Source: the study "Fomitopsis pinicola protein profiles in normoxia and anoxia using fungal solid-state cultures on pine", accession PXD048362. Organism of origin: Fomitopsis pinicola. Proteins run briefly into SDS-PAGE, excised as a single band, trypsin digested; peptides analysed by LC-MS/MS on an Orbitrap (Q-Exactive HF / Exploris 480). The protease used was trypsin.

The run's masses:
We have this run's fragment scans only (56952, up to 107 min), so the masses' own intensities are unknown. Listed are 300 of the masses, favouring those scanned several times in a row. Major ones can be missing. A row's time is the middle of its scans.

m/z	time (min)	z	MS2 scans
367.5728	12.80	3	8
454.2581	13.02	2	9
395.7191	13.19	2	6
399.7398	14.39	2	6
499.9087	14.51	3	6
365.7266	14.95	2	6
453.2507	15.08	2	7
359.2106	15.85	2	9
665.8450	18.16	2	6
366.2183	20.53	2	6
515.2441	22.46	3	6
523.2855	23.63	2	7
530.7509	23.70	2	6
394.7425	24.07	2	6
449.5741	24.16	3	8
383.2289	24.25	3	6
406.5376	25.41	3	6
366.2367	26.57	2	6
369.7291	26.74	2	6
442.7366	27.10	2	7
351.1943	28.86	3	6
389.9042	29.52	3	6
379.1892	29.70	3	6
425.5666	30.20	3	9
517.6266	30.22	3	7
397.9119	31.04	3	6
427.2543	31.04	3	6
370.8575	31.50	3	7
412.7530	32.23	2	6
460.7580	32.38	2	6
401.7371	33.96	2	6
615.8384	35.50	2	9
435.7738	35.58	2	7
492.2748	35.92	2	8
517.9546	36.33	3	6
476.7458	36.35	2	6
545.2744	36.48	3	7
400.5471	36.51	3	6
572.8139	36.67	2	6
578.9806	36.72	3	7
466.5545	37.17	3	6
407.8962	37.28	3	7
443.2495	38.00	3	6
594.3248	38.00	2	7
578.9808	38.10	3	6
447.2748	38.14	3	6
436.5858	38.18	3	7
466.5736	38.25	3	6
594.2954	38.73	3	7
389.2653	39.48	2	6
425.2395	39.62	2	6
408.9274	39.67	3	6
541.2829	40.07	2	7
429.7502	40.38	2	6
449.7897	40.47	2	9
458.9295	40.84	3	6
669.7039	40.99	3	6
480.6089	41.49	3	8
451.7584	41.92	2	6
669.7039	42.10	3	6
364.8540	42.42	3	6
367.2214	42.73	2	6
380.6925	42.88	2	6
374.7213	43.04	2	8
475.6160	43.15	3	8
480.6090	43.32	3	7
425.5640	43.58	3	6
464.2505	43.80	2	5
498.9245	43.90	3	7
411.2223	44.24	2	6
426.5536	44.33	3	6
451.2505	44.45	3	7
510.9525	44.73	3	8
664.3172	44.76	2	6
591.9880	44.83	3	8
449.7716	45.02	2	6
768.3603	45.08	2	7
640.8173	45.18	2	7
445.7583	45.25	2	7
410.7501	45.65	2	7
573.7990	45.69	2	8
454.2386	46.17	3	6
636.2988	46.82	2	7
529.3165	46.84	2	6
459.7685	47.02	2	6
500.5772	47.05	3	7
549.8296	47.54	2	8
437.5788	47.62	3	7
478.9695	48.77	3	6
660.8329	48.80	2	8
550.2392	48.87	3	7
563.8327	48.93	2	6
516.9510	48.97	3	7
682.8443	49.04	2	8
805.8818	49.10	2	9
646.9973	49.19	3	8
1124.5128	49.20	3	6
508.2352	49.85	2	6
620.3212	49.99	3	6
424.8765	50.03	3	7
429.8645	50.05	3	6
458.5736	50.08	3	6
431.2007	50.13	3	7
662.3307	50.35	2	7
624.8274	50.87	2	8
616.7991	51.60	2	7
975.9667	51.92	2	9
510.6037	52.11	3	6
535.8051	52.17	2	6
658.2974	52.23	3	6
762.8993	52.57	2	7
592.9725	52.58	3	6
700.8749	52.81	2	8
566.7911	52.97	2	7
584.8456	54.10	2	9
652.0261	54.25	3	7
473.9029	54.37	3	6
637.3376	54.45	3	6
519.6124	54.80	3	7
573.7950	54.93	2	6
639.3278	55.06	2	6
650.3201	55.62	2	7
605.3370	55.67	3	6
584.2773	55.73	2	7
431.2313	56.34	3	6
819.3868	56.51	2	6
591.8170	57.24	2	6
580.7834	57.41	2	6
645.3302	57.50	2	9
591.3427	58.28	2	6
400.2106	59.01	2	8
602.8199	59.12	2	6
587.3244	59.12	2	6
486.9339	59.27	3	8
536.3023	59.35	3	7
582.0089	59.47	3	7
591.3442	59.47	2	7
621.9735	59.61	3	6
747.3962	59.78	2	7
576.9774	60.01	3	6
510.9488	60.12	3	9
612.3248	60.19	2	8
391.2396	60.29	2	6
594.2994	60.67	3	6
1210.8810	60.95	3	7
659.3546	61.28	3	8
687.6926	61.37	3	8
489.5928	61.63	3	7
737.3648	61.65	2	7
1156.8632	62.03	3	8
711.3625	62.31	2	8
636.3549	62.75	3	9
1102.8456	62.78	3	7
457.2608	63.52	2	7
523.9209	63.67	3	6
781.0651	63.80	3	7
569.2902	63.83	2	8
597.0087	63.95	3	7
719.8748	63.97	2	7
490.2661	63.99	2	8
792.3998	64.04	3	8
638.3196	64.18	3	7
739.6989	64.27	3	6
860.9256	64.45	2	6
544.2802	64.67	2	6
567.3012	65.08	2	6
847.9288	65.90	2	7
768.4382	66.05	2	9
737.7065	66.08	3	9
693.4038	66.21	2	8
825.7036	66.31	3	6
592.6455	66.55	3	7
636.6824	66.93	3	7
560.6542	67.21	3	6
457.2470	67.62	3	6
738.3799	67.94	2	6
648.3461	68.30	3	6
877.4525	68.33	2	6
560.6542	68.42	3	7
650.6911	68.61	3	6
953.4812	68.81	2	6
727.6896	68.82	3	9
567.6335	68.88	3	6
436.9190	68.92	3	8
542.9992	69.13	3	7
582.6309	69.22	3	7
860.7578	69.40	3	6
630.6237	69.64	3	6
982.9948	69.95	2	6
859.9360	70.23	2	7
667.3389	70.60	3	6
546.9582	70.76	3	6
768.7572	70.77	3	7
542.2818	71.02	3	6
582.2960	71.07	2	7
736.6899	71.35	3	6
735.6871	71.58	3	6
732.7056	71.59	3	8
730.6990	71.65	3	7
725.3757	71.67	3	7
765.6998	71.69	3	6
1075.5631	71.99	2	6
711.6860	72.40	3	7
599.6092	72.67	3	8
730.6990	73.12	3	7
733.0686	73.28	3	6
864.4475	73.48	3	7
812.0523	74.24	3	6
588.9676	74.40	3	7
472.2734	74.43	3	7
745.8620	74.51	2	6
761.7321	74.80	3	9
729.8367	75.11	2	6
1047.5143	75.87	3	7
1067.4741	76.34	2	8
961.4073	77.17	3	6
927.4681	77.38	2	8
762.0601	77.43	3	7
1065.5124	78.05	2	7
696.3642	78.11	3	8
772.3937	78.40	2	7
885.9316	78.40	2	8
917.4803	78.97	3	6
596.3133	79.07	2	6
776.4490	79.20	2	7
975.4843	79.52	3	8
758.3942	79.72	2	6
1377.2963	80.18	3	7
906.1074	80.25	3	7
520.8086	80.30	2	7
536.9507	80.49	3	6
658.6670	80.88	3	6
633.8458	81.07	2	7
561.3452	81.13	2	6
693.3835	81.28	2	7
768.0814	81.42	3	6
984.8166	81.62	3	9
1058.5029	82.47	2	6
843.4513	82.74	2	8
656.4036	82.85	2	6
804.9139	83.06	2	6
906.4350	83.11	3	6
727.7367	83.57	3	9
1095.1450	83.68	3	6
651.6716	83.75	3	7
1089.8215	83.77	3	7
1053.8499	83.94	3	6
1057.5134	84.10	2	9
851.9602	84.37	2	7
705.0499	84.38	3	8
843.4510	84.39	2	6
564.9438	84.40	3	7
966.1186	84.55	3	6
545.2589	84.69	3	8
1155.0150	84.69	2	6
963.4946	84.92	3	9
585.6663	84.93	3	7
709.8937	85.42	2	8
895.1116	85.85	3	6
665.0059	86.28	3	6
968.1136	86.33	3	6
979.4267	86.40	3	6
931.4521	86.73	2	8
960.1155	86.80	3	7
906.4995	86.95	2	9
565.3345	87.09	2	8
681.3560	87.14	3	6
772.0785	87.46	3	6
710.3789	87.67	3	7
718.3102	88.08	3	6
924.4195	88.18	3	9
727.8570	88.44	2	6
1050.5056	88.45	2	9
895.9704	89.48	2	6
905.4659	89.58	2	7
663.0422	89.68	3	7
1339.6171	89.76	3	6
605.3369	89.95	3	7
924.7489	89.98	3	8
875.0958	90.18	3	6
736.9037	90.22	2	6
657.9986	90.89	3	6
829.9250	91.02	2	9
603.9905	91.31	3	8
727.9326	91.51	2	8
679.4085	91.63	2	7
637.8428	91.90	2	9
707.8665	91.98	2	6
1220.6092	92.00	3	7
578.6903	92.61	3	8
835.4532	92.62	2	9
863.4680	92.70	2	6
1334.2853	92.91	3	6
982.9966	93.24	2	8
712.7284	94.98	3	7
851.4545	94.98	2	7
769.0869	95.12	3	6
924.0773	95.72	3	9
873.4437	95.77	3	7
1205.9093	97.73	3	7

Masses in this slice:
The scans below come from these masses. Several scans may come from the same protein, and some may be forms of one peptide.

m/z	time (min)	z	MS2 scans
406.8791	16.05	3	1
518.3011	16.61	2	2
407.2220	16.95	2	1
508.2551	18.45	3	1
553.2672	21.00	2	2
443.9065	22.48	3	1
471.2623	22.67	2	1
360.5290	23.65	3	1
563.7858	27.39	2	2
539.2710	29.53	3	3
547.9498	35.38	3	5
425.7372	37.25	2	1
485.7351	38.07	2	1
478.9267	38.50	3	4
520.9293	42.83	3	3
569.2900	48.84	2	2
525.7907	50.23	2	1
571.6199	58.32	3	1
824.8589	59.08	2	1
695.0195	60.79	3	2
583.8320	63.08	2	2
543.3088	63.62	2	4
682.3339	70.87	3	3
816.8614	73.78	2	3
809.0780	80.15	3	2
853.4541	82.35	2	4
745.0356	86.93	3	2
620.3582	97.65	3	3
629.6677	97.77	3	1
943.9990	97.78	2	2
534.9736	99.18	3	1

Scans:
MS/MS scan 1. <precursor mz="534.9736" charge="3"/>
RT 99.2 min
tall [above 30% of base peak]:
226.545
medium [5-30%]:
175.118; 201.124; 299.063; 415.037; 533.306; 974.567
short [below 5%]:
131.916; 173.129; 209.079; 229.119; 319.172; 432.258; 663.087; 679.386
Interpreted peaks:
- y1, 175.118
- a2, 201.124
- b2, 229.119
- y3, 319.172
- y4, 432.258
- y5, 533.306
- y14-NH3²⁺, 679.386
- y10, 974.567
Peptide matches:
1) DLISSLASGLLTIGSR (confidence 0.90)
Protein: ATP citrate synthase (FOMPIDRAFT_1136654, S8F2S2, Fomitopsis schrenkii)

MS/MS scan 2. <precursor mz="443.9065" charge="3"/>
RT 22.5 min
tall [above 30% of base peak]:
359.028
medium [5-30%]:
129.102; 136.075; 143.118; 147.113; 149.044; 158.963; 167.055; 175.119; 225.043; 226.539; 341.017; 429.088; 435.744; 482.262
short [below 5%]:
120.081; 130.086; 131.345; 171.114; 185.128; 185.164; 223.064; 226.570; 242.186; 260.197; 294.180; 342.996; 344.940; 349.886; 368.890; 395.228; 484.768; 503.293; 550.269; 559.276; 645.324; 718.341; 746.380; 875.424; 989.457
Interpreted peaks:
- imm(F), 120.081
- y1-H2O, 129.102
- y1-NH3, 130.086
- imm(Y), 136.075
- y1, 147.113
- a2, 185.164
- y2, 294.180
- y3, 395.228
- y4, 482.262
- y9-H2O²⁺, 550.269
- y9²⁺, 559.276
- y5, 645.324
- y6, 746.380
- y7, 875.424
- y8, 989.457
Peptide matches:
1) VLKNETYSTFK (confidence 0.99)
Protein: ubiquitinyl hydrolase 1 (FOMPIDRAFT_1021193, S8G7M1, Fomitopsis schrenkii)

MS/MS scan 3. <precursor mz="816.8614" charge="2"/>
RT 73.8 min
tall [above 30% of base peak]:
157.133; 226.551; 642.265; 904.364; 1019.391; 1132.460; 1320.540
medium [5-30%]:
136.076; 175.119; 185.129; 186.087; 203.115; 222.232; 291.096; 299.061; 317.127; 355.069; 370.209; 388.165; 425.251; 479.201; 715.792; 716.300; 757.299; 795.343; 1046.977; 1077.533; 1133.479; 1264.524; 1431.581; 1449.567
Interpreted peaks:
- imm(Y), 136.076
- a2, 157.133
- y1, 175.119
- b2, 185.129
- internal-QG, 186.087
- internal-QGM, 317.127
- b4, 370.209
- y4, 479.201
- y5, 642.265
- y12-H2O²⁺, 715.792
- y12-H2O²⁺ 13C, 716.300
- y6, 757.299
- y7, 904.364
- y8, 1019.391
- y11, 1320.540
- y12-NH3, 1431.581
Peptide matches:
1) AIQGMLDFDYSC[Carbamidomethyl]GR (confidence 0.99)
Protein: ATP citrate synthase (FOMPIDRAFT_1136654, S8F2S2, Fomitopsis schrenkii)

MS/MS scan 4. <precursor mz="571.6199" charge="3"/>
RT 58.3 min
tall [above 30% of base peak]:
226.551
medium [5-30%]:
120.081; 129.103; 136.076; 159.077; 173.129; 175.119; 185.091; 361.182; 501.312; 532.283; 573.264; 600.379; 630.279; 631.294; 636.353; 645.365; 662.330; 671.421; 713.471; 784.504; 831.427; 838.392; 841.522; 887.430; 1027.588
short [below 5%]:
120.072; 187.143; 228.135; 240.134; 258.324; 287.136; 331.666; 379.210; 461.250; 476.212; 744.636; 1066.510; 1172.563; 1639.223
Interpreted peaks:
- b2, 159.077
- y1, 175.119
- y5²⁺, 287.136
- y3, 361.182
- y4, 476.212
- y5, 573.264
- y9, 887.430
Peptide matches:
1) ASADPVATIGSIGPDGER (confidence 0.90)
Protein: ATP citrate synthase (FOMPIDRAFT_1136654, S8F2S2, Fomitopsis schrenkii)

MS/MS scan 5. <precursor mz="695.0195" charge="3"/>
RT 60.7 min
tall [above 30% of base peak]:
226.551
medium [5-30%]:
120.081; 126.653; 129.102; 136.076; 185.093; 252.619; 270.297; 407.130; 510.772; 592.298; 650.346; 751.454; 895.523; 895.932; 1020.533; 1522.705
Interpreted peaks:
- imm(F), 120.081
- y1-H2O, 129.102
- imm(Y), 136.076
- y9²⁺, 510.772
- y10²⁺, 592.298
- b17-H2O²⁺, 895.932
- y9, 1020.533
Peptide matches:
1) ETPSVAAMIYPFGGHHIQK (confidence 0.60)
Protein: ATP citrate synthase (FOMPIDRAFT_1136654, S8F2S2, Fomitopsis schrenkii), if the peptide is right

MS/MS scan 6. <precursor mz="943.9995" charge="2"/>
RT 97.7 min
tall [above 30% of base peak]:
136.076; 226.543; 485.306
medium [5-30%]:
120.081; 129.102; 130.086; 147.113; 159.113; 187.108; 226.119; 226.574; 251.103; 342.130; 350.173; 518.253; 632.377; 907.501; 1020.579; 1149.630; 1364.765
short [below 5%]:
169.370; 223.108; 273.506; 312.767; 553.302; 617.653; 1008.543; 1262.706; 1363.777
Interpreted peaks:
- imm(F), 120.081
- y1-H2O, 129.102
- y1-NH3, 130.086
- imm(Y), 136.076
- y1, 147.113
- a2, 159.113
- b2, 187.108
- internal-YS-CO, 223.108
- internal-PQ, 226.119
- internal-YS, 251.103
- b3, 350.173
- y4, 485.306
- y5, 632.377
- y7, 907.501
- y8, 1020.579
- y9, 1149.630
- y10, 1262.706
- y11, 1363.777
Peptide matches:
1) SVYSSTLEIFQFPQIK (confidence 0.99)
Protein: ATP citrate synthase (FOMPIDRAFT_1136654, S8F2S2, Fomitopsis schrenkii)

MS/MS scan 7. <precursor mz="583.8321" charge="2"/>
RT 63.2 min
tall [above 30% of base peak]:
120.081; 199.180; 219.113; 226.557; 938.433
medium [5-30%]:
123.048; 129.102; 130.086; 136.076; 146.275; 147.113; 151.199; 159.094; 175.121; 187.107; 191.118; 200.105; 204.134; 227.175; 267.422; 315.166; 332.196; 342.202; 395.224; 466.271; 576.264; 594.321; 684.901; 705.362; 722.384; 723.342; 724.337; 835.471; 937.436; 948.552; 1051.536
Interpreted peaks:
- imm(F), 120.081
- y1-H2O, 129.102
- y1-NH3, 130.086
- y1, 147.113
- a2, 191.118
- b2, 219.113
- b3, 332.196
- y3, 395.224
- y4, 466.271
- y5, 594.321
- y6-NH3, 705.362
- y6, 722.384
- y7, 835.471
- y8, 948.552
Peptide matches:
1) FALIQQATFK (confidence 0.99)
Protein: ubiquitinyl hydrolase 1 (FOMPIDRAFT_1021193, S8G7M1, Fomitopsis schrenkii)

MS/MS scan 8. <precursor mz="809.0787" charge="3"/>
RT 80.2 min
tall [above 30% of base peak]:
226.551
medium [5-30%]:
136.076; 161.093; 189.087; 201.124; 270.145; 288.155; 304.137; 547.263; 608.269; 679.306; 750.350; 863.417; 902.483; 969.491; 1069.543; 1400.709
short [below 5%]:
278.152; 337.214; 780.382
Interpreted peaks:
- a2, 161.093
- b2, 189.087
- internal-TV, 201.124
- b3-H2O, 270.145
- y2, 278.152
- b3, 288.155
- y6, 608.269
- y7, 679.306
- y8, 750.350
- y9, 863.417
- y18²⁺, 969.491
- y20²⁺, 1069.543
- y14, 1400.709
Peptide matches:
1) STVLSVDWHPNNVLLAAGSADMK (confidence 0.90)
Protein: Actin-related protein 2/3 complex subunit (FOMPIDRAFT_126100, S8EIM7, Fomitopsis schrenkii)

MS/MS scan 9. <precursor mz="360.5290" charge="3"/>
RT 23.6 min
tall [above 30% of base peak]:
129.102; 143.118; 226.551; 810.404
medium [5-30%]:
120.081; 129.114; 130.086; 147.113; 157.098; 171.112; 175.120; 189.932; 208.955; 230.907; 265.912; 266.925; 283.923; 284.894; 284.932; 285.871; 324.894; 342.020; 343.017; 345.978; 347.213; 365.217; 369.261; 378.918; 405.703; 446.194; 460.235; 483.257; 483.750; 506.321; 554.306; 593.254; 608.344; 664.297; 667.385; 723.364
Interpreted peaks:
- imm(F), 120.081
- y1-H2O, 129.102
- y1-NH3, 130.086
- a2, 143.118
- y1, 147.113
- b2, 171.112
- y3, 365.217
- y7²⁺, 405.703
- y9²⁺, 483.750
- y5, 608.344
- y6, 723.364
- y7, 810.404
Peptide matches:
1) IGVSDKDFAK (confidence 0.99)
Protein: ubiquitinyl hydrolase 1 (FOMPIDRAFT_1021193, S8G7M1, Fomitopsis schrenkii)

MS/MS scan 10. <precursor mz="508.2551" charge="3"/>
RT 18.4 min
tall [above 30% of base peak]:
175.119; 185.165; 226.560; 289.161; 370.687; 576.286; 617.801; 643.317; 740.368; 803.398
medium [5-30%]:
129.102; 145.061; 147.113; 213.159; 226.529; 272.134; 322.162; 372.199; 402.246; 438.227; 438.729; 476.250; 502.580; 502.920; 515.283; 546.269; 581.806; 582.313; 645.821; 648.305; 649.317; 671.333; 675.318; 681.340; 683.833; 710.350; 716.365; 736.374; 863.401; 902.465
Interpreted peaks:
- b2, 145.061
- y1, 175.119
- y2-NH3, 272.134
- y2, 289.161
- b4, 372.199
- b8²⁺, 438.227
- prec-NH3³⁺, 502.580
- y9²⁺, 576.286
- b11²⁺, 617.801
- y10-NH3²⁺, 645.821
- y5, 648.305
- y11-NH3²⁺, 681.340
Peptide matches:
1) SGARPSYRPFDNR (confidence 0.90)
Protein: ATP citrate synthase (FOMPIDRAFT_1136654, S8F2S2, Fomitopsis schrenkii)

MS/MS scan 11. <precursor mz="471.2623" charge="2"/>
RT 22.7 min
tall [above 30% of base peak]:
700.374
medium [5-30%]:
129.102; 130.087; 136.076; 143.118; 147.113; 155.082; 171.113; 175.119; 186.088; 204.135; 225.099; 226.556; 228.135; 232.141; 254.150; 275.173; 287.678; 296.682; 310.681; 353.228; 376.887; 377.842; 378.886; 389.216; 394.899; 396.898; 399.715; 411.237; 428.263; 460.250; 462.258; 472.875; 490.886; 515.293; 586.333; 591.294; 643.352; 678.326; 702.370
Interpreted peaks:
- internal-GL-CO, 143.118
- internal-GL, 171.113
- y1, 175.119
- internal-GGA, 186.088
- internal-GLG, 228.135
- y2, 232.141
- internal-PVG, 254.150
- y4-NH3, 411.237
- y4, 428.263
- prec-H2O²⁺, 462.258
- y5, 515.293
- y6, 586.333
- y7, 643.352
- y8, 700.374
Peptide matches:
1) AGLGGASPVGR (confidence 0.99)
Protein: Actin-related protein 2/3 complex subunit (FOMPIDRAFT_126100, S8EIM7, Fomitopsis schrenkii)
Probably co-isolated: HSKPGLLSMANAGK/3 at m/z 470.92, with y1 147.113, y2 204.135, b2 225.099, y3 275.173, y4 389.216, y5 460.250, y6 591.294, y7 678.326

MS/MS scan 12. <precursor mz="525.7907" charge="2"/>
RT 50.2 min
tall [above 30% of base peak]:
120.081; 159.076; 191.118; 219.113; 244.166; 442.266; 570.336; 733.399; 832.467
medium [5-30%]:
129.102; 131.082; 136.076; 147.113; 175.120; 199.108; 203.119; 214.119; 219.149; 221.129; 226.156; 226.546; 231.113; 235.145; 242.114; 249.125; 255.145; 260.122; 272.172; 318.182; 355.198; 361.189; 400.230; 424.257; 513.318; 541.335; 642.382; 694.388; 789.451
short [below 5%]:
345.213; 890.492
Interpreted peaks:
- imm(F), 120.081
- imm(Y), 136.076
- y1, 175.120
- a2, 191.118
- b2, 219.113
- y2-NH3, 255.145
- y2, 272.172
- b3, 318.182
- y3, 400.230
- y4, 513.318
- y5, 570.336
- y6, 733.399
- y7, 832.467
Peptide matches:
1) AFVYGLQPR (confidence 0.99)
Protein: ATP citrate synthase (FOMPIDRAFT_1136654, S8F2S2, Fomitopsis schrenkii)

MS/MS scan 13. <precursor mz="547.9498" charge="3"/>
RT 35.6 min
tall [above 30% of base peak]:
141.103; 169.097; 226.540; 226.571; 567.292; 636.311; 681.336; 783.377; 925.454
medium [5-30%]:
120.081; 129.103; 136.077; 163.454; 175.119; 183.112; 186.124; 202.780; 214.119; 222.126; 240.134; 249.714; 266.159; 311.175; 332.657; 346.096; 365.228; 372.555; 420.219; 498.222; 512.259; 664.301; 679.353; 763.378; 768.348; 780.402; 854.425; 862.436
Interpreted peaks:
- imm(F), 120.081
- y1, 175.119
- b2, 266.159
- b6²⁺, 332.657
- y4, 420.219
- internal-PDADV, 498.222
- y5, 567.292
- a6, 636.311
- b6, 664.301
- y6, 681.336
- b7, 763.378
- y7, 780.402
- b8, 862.436
Peptide matches:
1) KHPDADVVVNFASSR (confidence 0.99)
Protein: ATP citrate synthase (FOMPIDRAFT_1136654, S8F2S2, Fomitopsis schrenkii)

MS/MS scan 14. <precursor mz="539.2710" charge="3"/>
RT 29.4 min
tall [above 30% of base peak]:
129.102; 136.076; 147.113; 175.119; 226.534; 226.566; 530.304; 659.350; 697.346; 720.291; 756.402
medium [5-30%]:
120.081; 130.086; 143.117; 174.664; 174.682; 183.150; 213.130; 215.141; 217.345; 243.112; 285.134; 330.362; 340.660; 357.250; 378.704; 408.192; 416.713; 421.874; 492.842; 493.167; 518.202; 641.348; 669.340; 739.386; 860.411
Interpreted peaks:
- imm(F), 120.081
- imm(Y), 136.076
- a2, 143.117
- y1, 175.119
- internal-HF, 285.134
- b6-NH3²⁺, 340.660
- y6²⁺, 378.704
- y4, 530.304
- y5-H2O, 641.348
- y5, 659.350
- b6, 697.346
- y6-NH3, 739.386
- y6, 756.402
- b7, 860.411
Peptide matches:
1) VAQHFNYPENQIR (confidence 0.90)
Protein: ubiquitinyl hydrolase 1 (FOMPIDRAFT_1021193, S8G7M1, Fomitopsis schrenkii)

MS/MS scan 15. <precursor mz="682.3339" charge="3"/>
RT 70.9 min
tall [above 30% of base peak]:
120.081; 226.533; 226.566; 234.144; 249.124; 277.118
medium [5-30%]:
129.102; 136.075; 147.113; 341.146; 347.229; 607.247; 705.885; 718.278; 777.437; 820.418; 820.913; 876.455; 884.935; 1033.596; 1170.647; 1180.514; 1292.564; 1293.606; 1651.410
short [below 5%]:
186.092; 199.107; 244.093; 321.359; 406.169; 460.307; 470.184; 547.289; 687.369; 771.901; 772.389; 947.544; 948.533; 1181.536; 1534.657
Interpreted peaks:
- imm(F), 120.081
- y1-H2O, 129.102
- y1, 147.113
- y2, 234.144
- internal-DQ, 244.093
- a2, 249.124
- b2, 277.118
- internal-PDQ, 341.146
- y3, 347.229
- b3, 406.169
- y4, 460.307
- internal-EPDQ, 470.184
- internal-PDQEH, 607.247
- internal-PEFSLI, 687.369
- y13²⁺, 771.901
- y14²⁺, 820.418
- y14²⁺ 13C, 820.913
- y15²⁺, 884.935
- y9, 1033.596
- y10, 1170.647
Peptide matches:
1) FEEPDQEHPEFSLILSK (confidence 0.99)
Protein: ubiquitinyl hydrolase 1 (FOMPIDRAFT_1021193, S8G7M1, Fomitopsis schrenkii)

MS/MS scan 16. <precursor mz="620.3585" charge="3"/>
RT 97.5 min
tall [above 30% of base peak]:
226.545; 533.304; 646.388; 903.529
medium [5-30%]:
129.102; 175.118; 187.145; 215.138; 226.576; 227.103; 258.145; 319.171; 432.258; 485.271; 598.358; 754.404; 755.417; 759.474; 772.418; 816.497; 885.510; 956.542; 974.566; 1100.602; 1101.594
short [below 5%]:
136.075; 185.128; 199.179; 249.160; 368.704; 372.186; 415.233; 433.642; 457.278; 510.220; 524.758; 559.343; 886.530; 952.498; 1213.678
Compared with scan 1, the neutral mass is about 256.15 Da heavier. Recurring here: that scan's y1, y3, y4, y5 and y10. Shifted by that mass: scan 1's b2 to 485.271 (b5 here).
Interpreted peaks:
- y1, 175.118
- internal-LA, 185.128
- internal-LT-CO, 187.145
- internal-LT, 215.138
- internal-SGL, 258.145
- y3, 319.171
- b4, 372.186
- y4-NH3, 415.233
- y4, 432.258
- a5, 457.278
- b5, 485.271
- y5, 533.304
- b6, 598.358
- y6, 646.388
- b8-H2O, 754.404
- y7, 759.474
- b8, 772.418
- y8, 816.497
- b9, 885.510
- y9, 903.529
- b10, 956.542
- y10, 974.566
- b12, 1100.602
- b13, 1213.678
Peptide matches:
1) AGKDLISSLASGLLTIGSR (confidence 0.99)
Protein: ATP citrate synthase (FOMPIDRAFT_1136654, S8F2S2, Fomitopsis schrenkii)

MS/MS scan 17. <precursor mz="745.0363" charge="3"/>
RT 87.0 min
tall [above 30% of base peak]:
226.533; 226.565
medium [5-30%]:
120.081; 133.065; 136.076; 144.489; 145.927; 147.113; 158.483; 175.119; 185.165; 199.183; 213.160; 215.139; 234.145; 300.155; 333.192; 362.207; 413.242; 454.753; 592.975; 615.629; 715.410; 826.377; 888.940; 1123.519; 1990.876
Interpreted peaks:
- imm(F), 120.081
- imm(Y), 136.076
- y1, 147.113
- a2, 185.165
- b2, 213.160
- y2, 234.145
- y15²⁺, 888.940
- y9, 1123.519
Peptide matches:
1) VLEDPTGVLWHNFVNYDSK (confidence 0.90)
Protein: ubiquitinyl hydrolase 1 (FOMPIDRAFT_1021193, S8G7M1, Fomitopsis schrenkii)

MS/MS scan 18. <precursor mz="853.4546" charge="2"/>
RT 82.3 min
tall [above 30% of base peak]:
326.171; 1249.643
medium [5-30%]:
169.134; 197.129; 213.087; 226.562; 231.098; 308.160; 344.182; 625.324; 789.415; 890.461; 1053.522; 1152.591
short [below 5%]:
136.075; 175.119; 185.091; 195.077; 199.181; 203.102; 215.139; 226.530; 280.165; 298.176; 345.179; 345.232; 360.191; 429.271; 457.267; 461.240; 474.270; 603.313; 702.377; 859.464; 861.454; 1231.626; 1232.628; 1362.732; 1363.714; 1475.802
Interpreted peaks:
- imm(Y), 136.075
- internal-PV-CO, 169.134
- y1, 175.119
- internal-PV, 197.129
- a2, 203.102
- b2-H2O, 213.087
- internal-TL, 215.139
- b2, 231.098
- b3-H2O, 326.171
- b3, 344.182
- internal-PVY, 360.191
- a4, 429.271
- b4, 457.267
- internal-PVYT, 461.240
- y4, 474.270
- y5, 603.313
- y11²⁺, 625.324
- y6, 702.377
- y7, 789.415
- y8, 890.461
- y9, 1053.522
- y10, 1152.591
- y11-H2O, 1231.626
- b11, 1232.628
- y11, 1249.643
- y12, 1362.732
- y13, 1475.802
Peptide matches:
1) ETLLPVYTSVEEAVR (confidence 0.99)
Protein: ATP citrate synthase (FOMPIDRAFT_1136654, S8F2S2, Fomitopsis schrenkii)

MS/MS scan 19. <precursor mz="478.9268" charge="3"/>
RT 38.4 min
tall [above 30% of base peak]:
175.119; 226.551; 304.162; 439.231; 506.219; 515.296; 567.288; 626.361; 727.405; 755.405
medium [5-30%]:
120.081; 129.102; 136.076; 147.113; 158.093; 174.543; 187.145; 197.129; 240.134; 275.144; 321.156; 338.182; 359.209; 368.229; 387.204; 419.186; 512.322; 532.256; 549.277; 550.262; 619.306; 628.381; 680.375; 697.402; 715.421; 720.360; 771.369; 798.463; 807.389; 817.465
Interpreted peaks:
- imm(F), 120.081
- y1-NH3, 158.093
- y1, 175.119
- internal-PAA, 240.134
- y2, 304.162
- b4, 368.229
- internal-PAAF, 387.204
- y3, 419.186
- y4, 506.219
- b5, 515.296
- y5, 619.306
- b6, 628.381
- b7-H2O, 697.402
- b7, 715.421
- y6, 720.360
- b8-H2O, 798.463
- y7, 807.389
Peptide matches:
1) KPAAFISTISDER (confidence 0.99)
Protein: ATP citrate synthase (FOMPIDRAFT_1136654, S8F2S2, Fomitopsis schrenkii)

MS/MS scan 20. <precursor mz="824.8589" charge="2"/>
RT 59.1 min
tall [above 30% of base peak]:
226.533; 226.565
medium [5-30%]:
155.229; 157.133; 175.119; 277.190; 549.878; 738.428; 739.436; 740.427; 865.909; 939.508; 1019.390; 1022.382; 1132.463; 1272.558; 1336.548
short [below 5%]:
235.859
Relative to scan 3, this peptide measures about 15.99 Da heavier. Shared peaks include that scan's y1 and y8. Shifted by that mass: that scan's y11 to 1336.548.
Interpreted peaks:
- a2, 157.133
- y1, 175.119
- y8, 1019.390
- y9, 1132.463
- y11, 1336.548
Peptide matches:
1) AIQGM[Oxidation]LDFDYSC[Carbamidomethyl]GR (confidence 0.90)
Protein: ATP citrate synthase (FOMPIDRAFT_1136654, S8F2S2, Fomitopsis schrenkii)

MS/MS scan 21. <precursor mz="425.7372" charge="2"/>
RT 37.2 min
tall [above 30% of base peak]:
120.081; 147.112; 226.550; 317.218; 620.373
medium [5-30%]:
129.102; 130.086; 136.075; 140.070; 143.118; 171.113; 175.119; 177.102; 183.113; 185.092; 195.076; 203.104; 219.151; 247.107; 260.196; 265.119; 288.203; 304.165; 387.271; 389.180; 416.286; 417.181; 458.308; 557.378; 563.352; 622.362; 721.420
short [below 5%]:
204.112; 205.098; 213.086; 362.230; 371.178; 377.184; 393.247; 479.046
Interpreted peaks:
- imm(F), 120.081
- y1-H2O, 129.102
- y1-NH3, 130.086
- internal-GL-CO, 143.118
- y1, 147.112
- internal-GL, 171.113
- internal-GF-CO, 177.102
- a2, 203.104
- internal-GF, 205.098
- b2-H2O, 213.086
- y2, 260.196
- internal-GFV, 304.165
- y3, 317.218
- y4, 416.286
- b4-H2O, 417.181
- y5, 563.352
- y6, 620.373
- y7, 721.420
Peptide matches:
1) ETGFVGLK (confidence 0.99)
Protein: ubiquitinyl hydrolase 1 (FOMPIDRAFT_1021193, S8G7M1, Fomitopsis schrenkii)

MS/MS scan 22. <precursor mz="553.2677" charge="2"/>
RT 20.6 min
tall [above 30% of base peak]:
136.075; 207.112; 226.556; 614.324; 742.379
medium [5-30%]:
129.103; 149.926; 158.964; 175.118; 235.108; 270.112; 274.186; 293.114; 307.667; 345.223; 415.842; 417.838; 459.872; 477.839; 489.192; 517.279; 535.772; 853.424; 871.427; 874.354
Interpreted peaks:
- imm(Y), 136.075
- y1, 175.118
- a2, 207.112
- b2, 235.108
- internal-YE, 293.114
- y6²⁺, 307.667
- y3, 345.223
- y5, 517.279
- y6, 614.324
- y8, 742.379
- y9-H2O, 853.424
- y9, 871.427
Peptide matches:
1) AYEGAPGDVAR (confidence 0.99)
Protein: Actin-related protein 2/3 complex subunit (FOMPIDRAFT_126100, S8EIM7, Fomitopsis schrenkii)

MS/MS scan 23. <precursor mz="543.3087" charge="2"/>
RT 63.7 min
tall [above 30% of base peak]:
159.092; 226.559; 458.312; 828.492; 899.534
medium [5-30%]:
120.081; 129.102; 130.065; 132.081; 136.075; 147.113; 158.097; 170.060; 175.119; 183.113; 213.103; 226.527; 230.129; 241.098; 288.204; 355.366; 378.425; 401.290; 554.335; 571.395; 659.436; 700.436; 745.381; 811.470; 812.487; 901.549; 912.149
Interpreted peaks:
- imm(W), 159.092
- y1, 175.119
- a2, 230.129
- y2, 288.204
- y3, 401.290
- y4, 458.312
- y5, 571.395
- y6, 700.436
- y7-NH3, 811.470
- y7, 828.492
- y8, 899.534
Peptide matches:
1) WAQELGLIR (confidence 0.99)
Protein: ATP citrate synthase (FOMPIDRAFT_1136654, S8F2S2, Fomitopsis schrenkii)

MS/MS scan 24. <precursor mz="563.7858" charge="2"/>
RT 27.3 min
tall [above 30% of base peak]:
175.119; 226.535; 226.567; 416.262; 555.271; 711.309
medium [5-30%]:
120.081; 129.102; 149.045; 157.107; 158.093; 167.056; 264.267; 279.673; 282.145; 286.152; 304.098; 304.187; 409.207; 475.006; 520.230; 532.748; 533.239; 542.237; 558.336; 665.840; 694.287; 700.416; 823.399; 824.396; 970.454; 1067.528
Interpreted peaks:
- imm(F), 120.081
- y1-H2O, 157.107
- y1-NH3, 158.093
- y1, 175.119
- y2-NH3, 286.152
- y3, 416.262
- prec-NH3²⁺, 555.271
- b5-NH3, 694.287
- b5, 711.309
- y6, 823.399
- b6, 824.396
- y7, 970.454
Peptide matches:
1) RFEYDIQR (confidence 0.99)
Protein: ubiquitinyl hydrolase 1 (FOMPIDRAFT_1021193, S8G7M1, Fomitopsis schrenkii)

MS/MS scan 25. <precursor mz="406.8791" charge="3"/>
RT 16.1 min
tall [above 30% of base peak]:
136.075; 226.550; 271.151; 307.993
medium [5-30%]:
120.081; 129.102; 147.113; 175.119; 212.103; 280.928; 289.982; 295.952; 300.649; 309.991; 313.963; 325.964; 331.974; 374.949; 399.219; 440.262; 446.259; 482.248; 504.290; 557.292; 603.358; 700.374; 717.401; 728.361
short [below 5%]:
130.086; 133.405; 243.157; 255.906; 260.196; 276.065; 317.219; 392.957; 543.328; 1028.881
Interpreted peaks:
- y1-H2O, 129.102
- y1-NH3, 130.086
- imm(Y), 136.075
- y1, 147.113
- internal-GGP, 212.103
- a3, 243.157
- y2, 260.196
- b3, 271.151
- y3, 317.219
- y4, 446.259
- b5, 482.248
- y5-NH3, 557.292
Peptide matches:
1) RGGPNYQEGLK (confidence 0.99)
Protein: ATP citrate synthase (FOMPIDRAFT_1136654, S8F2S2, Fomitopsis schrenkii)

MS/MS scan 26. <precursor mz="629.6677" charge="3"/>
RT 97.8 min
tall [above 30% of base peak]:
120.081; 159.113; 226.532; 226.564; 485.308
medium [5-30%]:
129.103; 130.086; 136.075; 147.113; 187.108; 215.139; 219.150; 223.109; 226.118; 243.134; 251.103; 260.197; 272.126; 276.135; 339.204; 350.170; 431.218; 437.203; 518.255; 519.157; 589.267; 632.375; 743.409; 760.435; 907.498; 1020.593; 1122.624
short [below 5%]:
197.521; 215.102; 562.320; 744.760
Same neutral mass as scan 6, in a different charge state and at about the same time. The peaks in common include that scan's b2, b3, y1, y4, y5, y7 and y8.
Interpreted peaks:
- imm(F), 120.081
- y1-H2O, 129.103
- y1-NH3, 130.086
- imm(Y), 136.075
- y1, 147.113
- a2, 159.113
- b2, 187.108
- internal-TL, 215.139
- internal-YS-CO, 223.109
- internal-PQ, 226.118
- internal-LE, 243.134
- internal-YS, 251.103
- y2, 260.197
- internal-FQ, 276.135
- internal-PQI, 339.204
- b3, 350.170
- b4, 437.203
- y4, 485.308
- y5, 632.375
- y6-NH3, 743.409
- y6, 760.435
- y7, 907.498
- y8, 1020.593
Peptide matches:
1) SVYSSTLEIFQFPQIK (confidence 0.99)
Protein: ATP citrate synthase (FOMPIDRAFT_1136654, S8F2S2, Fomitopsis schrenkii)

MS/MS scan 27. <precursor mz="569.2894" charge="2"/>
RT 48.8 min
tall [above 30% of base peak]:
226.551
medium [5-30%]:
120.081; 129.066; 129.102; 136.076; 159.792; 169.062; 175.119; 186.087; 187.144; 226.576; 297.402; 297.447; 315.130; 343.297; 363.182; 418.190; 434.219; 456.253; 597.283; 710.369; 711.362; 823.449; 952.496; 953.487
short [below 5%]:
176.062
Interpreted peaks:
- internal-AG, 129.066
- imm(Y), 136.076
- b2-NH3, 169.062
- y1, 175.119
- b2, 186.087
- b3, 315.130
- y3, 363.182
- y4, 434.219
- y5, 597.283
- y6, 710.369
- y7, 823.449
- y8, 952.496
Peptide matches:
1) GQELLYAGMR (confidence 0.99)
Protein: ATP citrate synthase (FOMPIDRAFT_1136654, S8F2S2, Fomitopsis schrenkii)

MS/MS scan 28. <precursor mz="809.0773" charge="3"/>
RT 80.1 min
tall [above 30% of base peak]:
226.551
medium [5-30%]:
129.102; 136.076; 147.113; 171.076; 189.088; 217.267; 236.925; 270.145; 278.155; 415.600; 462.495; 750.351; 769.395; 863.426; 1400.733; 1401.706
The same precursor as scan 8 and at about the same time. Recurring here: scan 8's b2, y2, y8, y9 and y14.
Interpreted peaks:
- y1-H2O, 129.102
- y1, 147.113
- b2-H2O, 171.076
- b2, 189.088
- b3-H2O, 270.145
- y2, 278.155
- y8, 750.351
- y15²⁺, 769.395
- y9, 863.426
- y14, 1400.733
Peptide matches:
1) STVLSVDWHPNNVLLAAGSADMK (confidence 0.90)
Protein: Actin-related protein 2/3 complex subunit (FOMPIDRAFT_126100, S8EIM7, Fomitopsis schrenkii)

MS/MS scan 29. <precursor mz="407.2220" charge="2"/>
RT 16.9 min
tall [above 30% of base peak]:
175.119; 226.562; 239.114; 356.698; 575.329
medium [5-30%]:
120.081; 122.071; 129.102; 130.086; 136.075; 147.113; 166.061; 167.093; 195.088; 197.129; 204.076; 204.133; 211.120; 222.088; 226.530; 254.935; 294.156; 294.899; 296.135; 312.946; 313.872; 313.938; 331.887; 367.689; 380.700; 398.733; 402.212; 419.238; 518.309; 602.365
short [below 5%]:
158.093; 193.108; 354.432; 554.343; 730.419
Interpreted peaks:
- imm(F), 120.081
- y1-NH3, 158.093
- internal-HG-CO, 167.093
- y1, 175.119
- internal-HG, 195.088
- internal-VP, 197.129
- a2, 211.120
- b2, 239.114
- internal-HGV, 294.156
- b3, 296.135
- y6²⁺, 356.698
- y3-NH3, 402.212
- y3, 419.238
- y4, 518.309
- y5, 575.329
Peptide matches:
1) THGVPFR (confidence 0.99)
Protein: ubiquitinyl hydrolase 1 (FOMPIDRAFT_1021193, S8G7M1, Fomitopsis schrenkii)

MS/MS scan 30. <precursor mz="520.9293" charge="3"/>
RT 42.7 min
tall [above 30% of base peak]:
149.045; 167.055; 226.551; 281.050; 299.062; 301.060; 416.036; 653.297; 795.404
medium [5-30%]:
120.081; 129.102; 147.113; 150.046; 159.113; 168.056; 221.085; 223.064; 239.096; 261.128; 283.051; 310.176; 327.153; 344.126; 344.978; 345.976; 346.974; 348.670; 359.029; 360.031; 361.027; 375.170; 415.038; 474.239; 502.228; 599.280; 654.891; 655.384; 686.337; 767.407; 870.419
Interpreted peaks:
- y1-H2O, 129.102
- y1, 147.113
- y2, 310.176
- y5²⁺, 327.153
- b6²⁺, 348.670
- b4, 502.228
- b5, 599.280
- y5, 653.297
- a7, 767.407
- b7, 795.404
Peptide matches:
1) SEREPPVIPMDYK (confidence 0.99)
Protein: ATP citrate synthase (FOMPIDRAFT_1136654, S8F2S2, Fomitopsis schrenkii)

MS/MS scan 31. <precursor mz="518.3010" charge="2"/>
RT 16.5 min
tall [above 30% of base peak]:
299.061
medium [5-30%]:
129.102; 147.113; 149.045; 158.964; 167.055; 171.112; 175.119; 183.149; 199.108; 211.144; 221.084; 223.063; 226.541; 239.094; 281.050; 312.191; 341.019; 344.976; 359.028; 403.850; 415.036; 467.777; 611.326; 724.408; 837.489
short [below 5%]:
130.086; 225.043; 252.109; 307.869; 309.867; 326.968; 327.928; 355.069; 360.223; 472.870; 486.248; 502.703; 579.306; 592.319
Interpreted peaks:
- y1-H2O, 129.102
- y1-NH3, 130.086
- y1, 147.113
- a2, 171.112
- b2, 199.108
- b3, 312.191
- y3, 360.223
- y8²⁺, 467.777
- y5, 611.326
- y6, 724.408
- y7, 837.489
Peptide matches:
1) TPLINHNVK (confidence 0.99)
Protein: ATP citrate synthase (FOMPIDRAFT_1136654, S8F2S2, Fomitopsis schrenkii)

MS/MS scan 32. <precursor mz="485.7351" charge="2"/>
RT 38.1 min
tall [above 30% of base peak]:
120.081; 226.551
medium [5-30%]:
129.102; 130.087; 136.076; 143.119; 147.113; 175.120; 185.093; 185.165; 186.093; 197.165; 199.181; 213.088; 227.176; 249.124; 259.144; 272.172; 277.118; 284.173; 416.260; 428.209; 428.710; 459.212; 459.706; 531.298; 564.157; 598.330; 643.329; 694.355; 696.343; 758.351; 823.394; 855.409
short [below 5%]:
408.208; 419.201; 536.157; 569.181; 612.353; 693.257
Relative to scan 24, the neutral mass is about 156.10 Da lighter. Shared peaks include scan 24's y1, y3 and y6.
Interpreted peaks:
- imm(F), 120.081
- imm(Y), 136.076
- y1, 175.120
- a2, 249.124
- b2, 277.118
- y3, 416.260
- y4, 531.298
- y5, 694.355
- y6, 823.394
Peptide matches:
1) FEYDIQR (confidence 0.99)
Protein: ubiquitinyl hydrolase 1 (FOMPIDRAFT_1021193, S8G7M1, Fomitopsis schrenkii)

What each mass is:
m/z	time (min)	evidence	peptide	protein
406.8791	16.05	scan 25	RGGPNYQEGLK	ATP citrate synthase (S8F2S2)
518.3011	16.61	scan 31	TPLINHNVK	ATP citrate synthase (S8F2S2)
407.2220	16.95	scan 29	THGVPFR	ubiquitinyl hydrolase 1 (S8G7M1)
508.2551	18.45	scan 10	SGARPSYRPFDNR	ATP citrate synthase (S8F2S2)
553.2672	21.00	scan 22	AYEGAPGDVAR	Actin-related protein 2/3 complex subunit (S8EIM7)
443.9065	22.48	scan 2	VLKNETYSTFK	ubiquitinyl hydrolase 1 (S8G7M1)
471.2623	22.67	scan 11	AGLGGASPVGR	Actin-related protein 2/3 complex subunit (S8EIM7)
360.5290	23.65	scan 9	IGVSDKDFAK	ubiquitinyl hydrolase 1 (S8G7M1)
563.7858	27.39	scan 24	RFEYDIQR	ubiquitinyl hydrolase 1 (S8G7M1)
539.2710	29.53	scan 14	VAQHFNYPENQIR	ubiquitinyl hydrolase 1 (S8G7M1)
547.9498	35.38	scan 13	KHPDADVVVNFASSR	ATP citrate synthase (S8F2S2)
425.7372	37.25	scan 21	ETGFVGLK	ubiquitinyl hydrolase 1 (S8G7M1)
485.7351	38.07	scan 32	FEYDIQR	ubiquitinyl hydrolase 1 (S8G7M1)
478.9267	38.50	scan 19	KPAAFISTISDER	ATP citrate synthase (S8F2S2)
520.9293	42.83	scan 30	SEREPPVIPMDYK	ATP citrate synthase (S8F2S2)
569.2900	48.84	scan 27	GQELLYAGMR	ATP citrate synthase (S8F2S2)
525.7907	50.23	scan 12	AFVYGLQPR	ATP citrate synthase (S8F2S2)
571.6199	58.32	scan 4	ASADPVATIGSIGPDGER	ATP citrate synthase (S8F2S2)
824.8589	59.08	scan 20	AIQGM[Oxidation]LDFDYSC[Carbamidomethyl]GR	ATP citrate synthase (S8F2S2)
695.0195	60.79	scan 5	ETPSVAAMIYPFGGHHIQK (uncertain)	ATP citrate synthase (S8F2S2), if the peptide is right
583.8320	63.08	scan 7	FALIQQATFK	ubiquitinyl hydrolase 1 (S8G7M1)
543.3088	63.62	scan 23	WAQELGLIR	ATP citrate synthase (S8F2S2)
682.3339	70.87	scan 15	FEEPDQEHPEFSLILSK	ubiquitinyl hydrolase 1 (S8G7M1)
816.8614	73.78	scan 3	AIQGMLDFDYSC[Carbamidomethyl]GR	ATP citrate synthase (S8F2S2)
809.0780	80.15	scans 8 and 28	STVLSVDWHPNNVLLAAGSADMK	Actin-related protein 2/3 complex subunit (S8EIM7)
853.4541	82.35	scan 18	ETLLPVYTSVEEAVR	ATP citrate synthase (S8F2S2)
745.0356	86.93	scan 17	VLEDPTGVLWHNFVNYDSK	ubiquitinyl hydrolase 1 (S8G7M1)
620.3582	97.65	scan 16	AGKDLISSLASGLLTIGSR	ATP citrate synthase (S8F2S2)
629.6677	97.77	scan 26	SVYSSTLEIFQFPQIK	ATP citrate synthase (S8F2S2)
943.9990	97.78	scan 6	SVYSSTLEIFQFPQIK	ATP citrate synthase (S8F2S2)
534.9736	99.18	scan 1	DLISSLASGLLTIGSR	ATP citrate synthase (S8F2S2)

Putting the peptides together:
- Scans 1, 3, 4, 6, 10, 12, 13, 16, 18, 19, 20, 23, 25, 26, 27, 30 and 31: 15 peptides of ATP citrate synthase (FOMPIDRAFT_1136654, S8F2S2, Fomitopsis schrenkii). These scans cover residues 24-32, 37-47, 104-121, 137-149, 152-174, 200-245, 467-511 and 569-587 of its 761 residues. Scan 5 may belong here too.
- Scans 2, 7, 9, 14, 15, 17, 21, 24, 29 and 32: 10 peptides of ubiquitinyl hydrolase 1 (FOMPIDRAFT_1021193, S8G7M1, Fomitopsis schrenkii). These scans cover residues 177-195, 197-204, 395-402, 600-610, 613-625, 807-823, 1012-1018, 1038-1047 and 1050-1059 of its 1105 residues.
- Scans 8, 11, 22 and 28: 3 peptides of Actin-related protein 2/3 complex subunit (FOMPIDRAFT_126100, S8EIM7, Fomitopsis schrenkii). These scans cover residues 154-176, 310-320 and 365-375 of its 411 residues.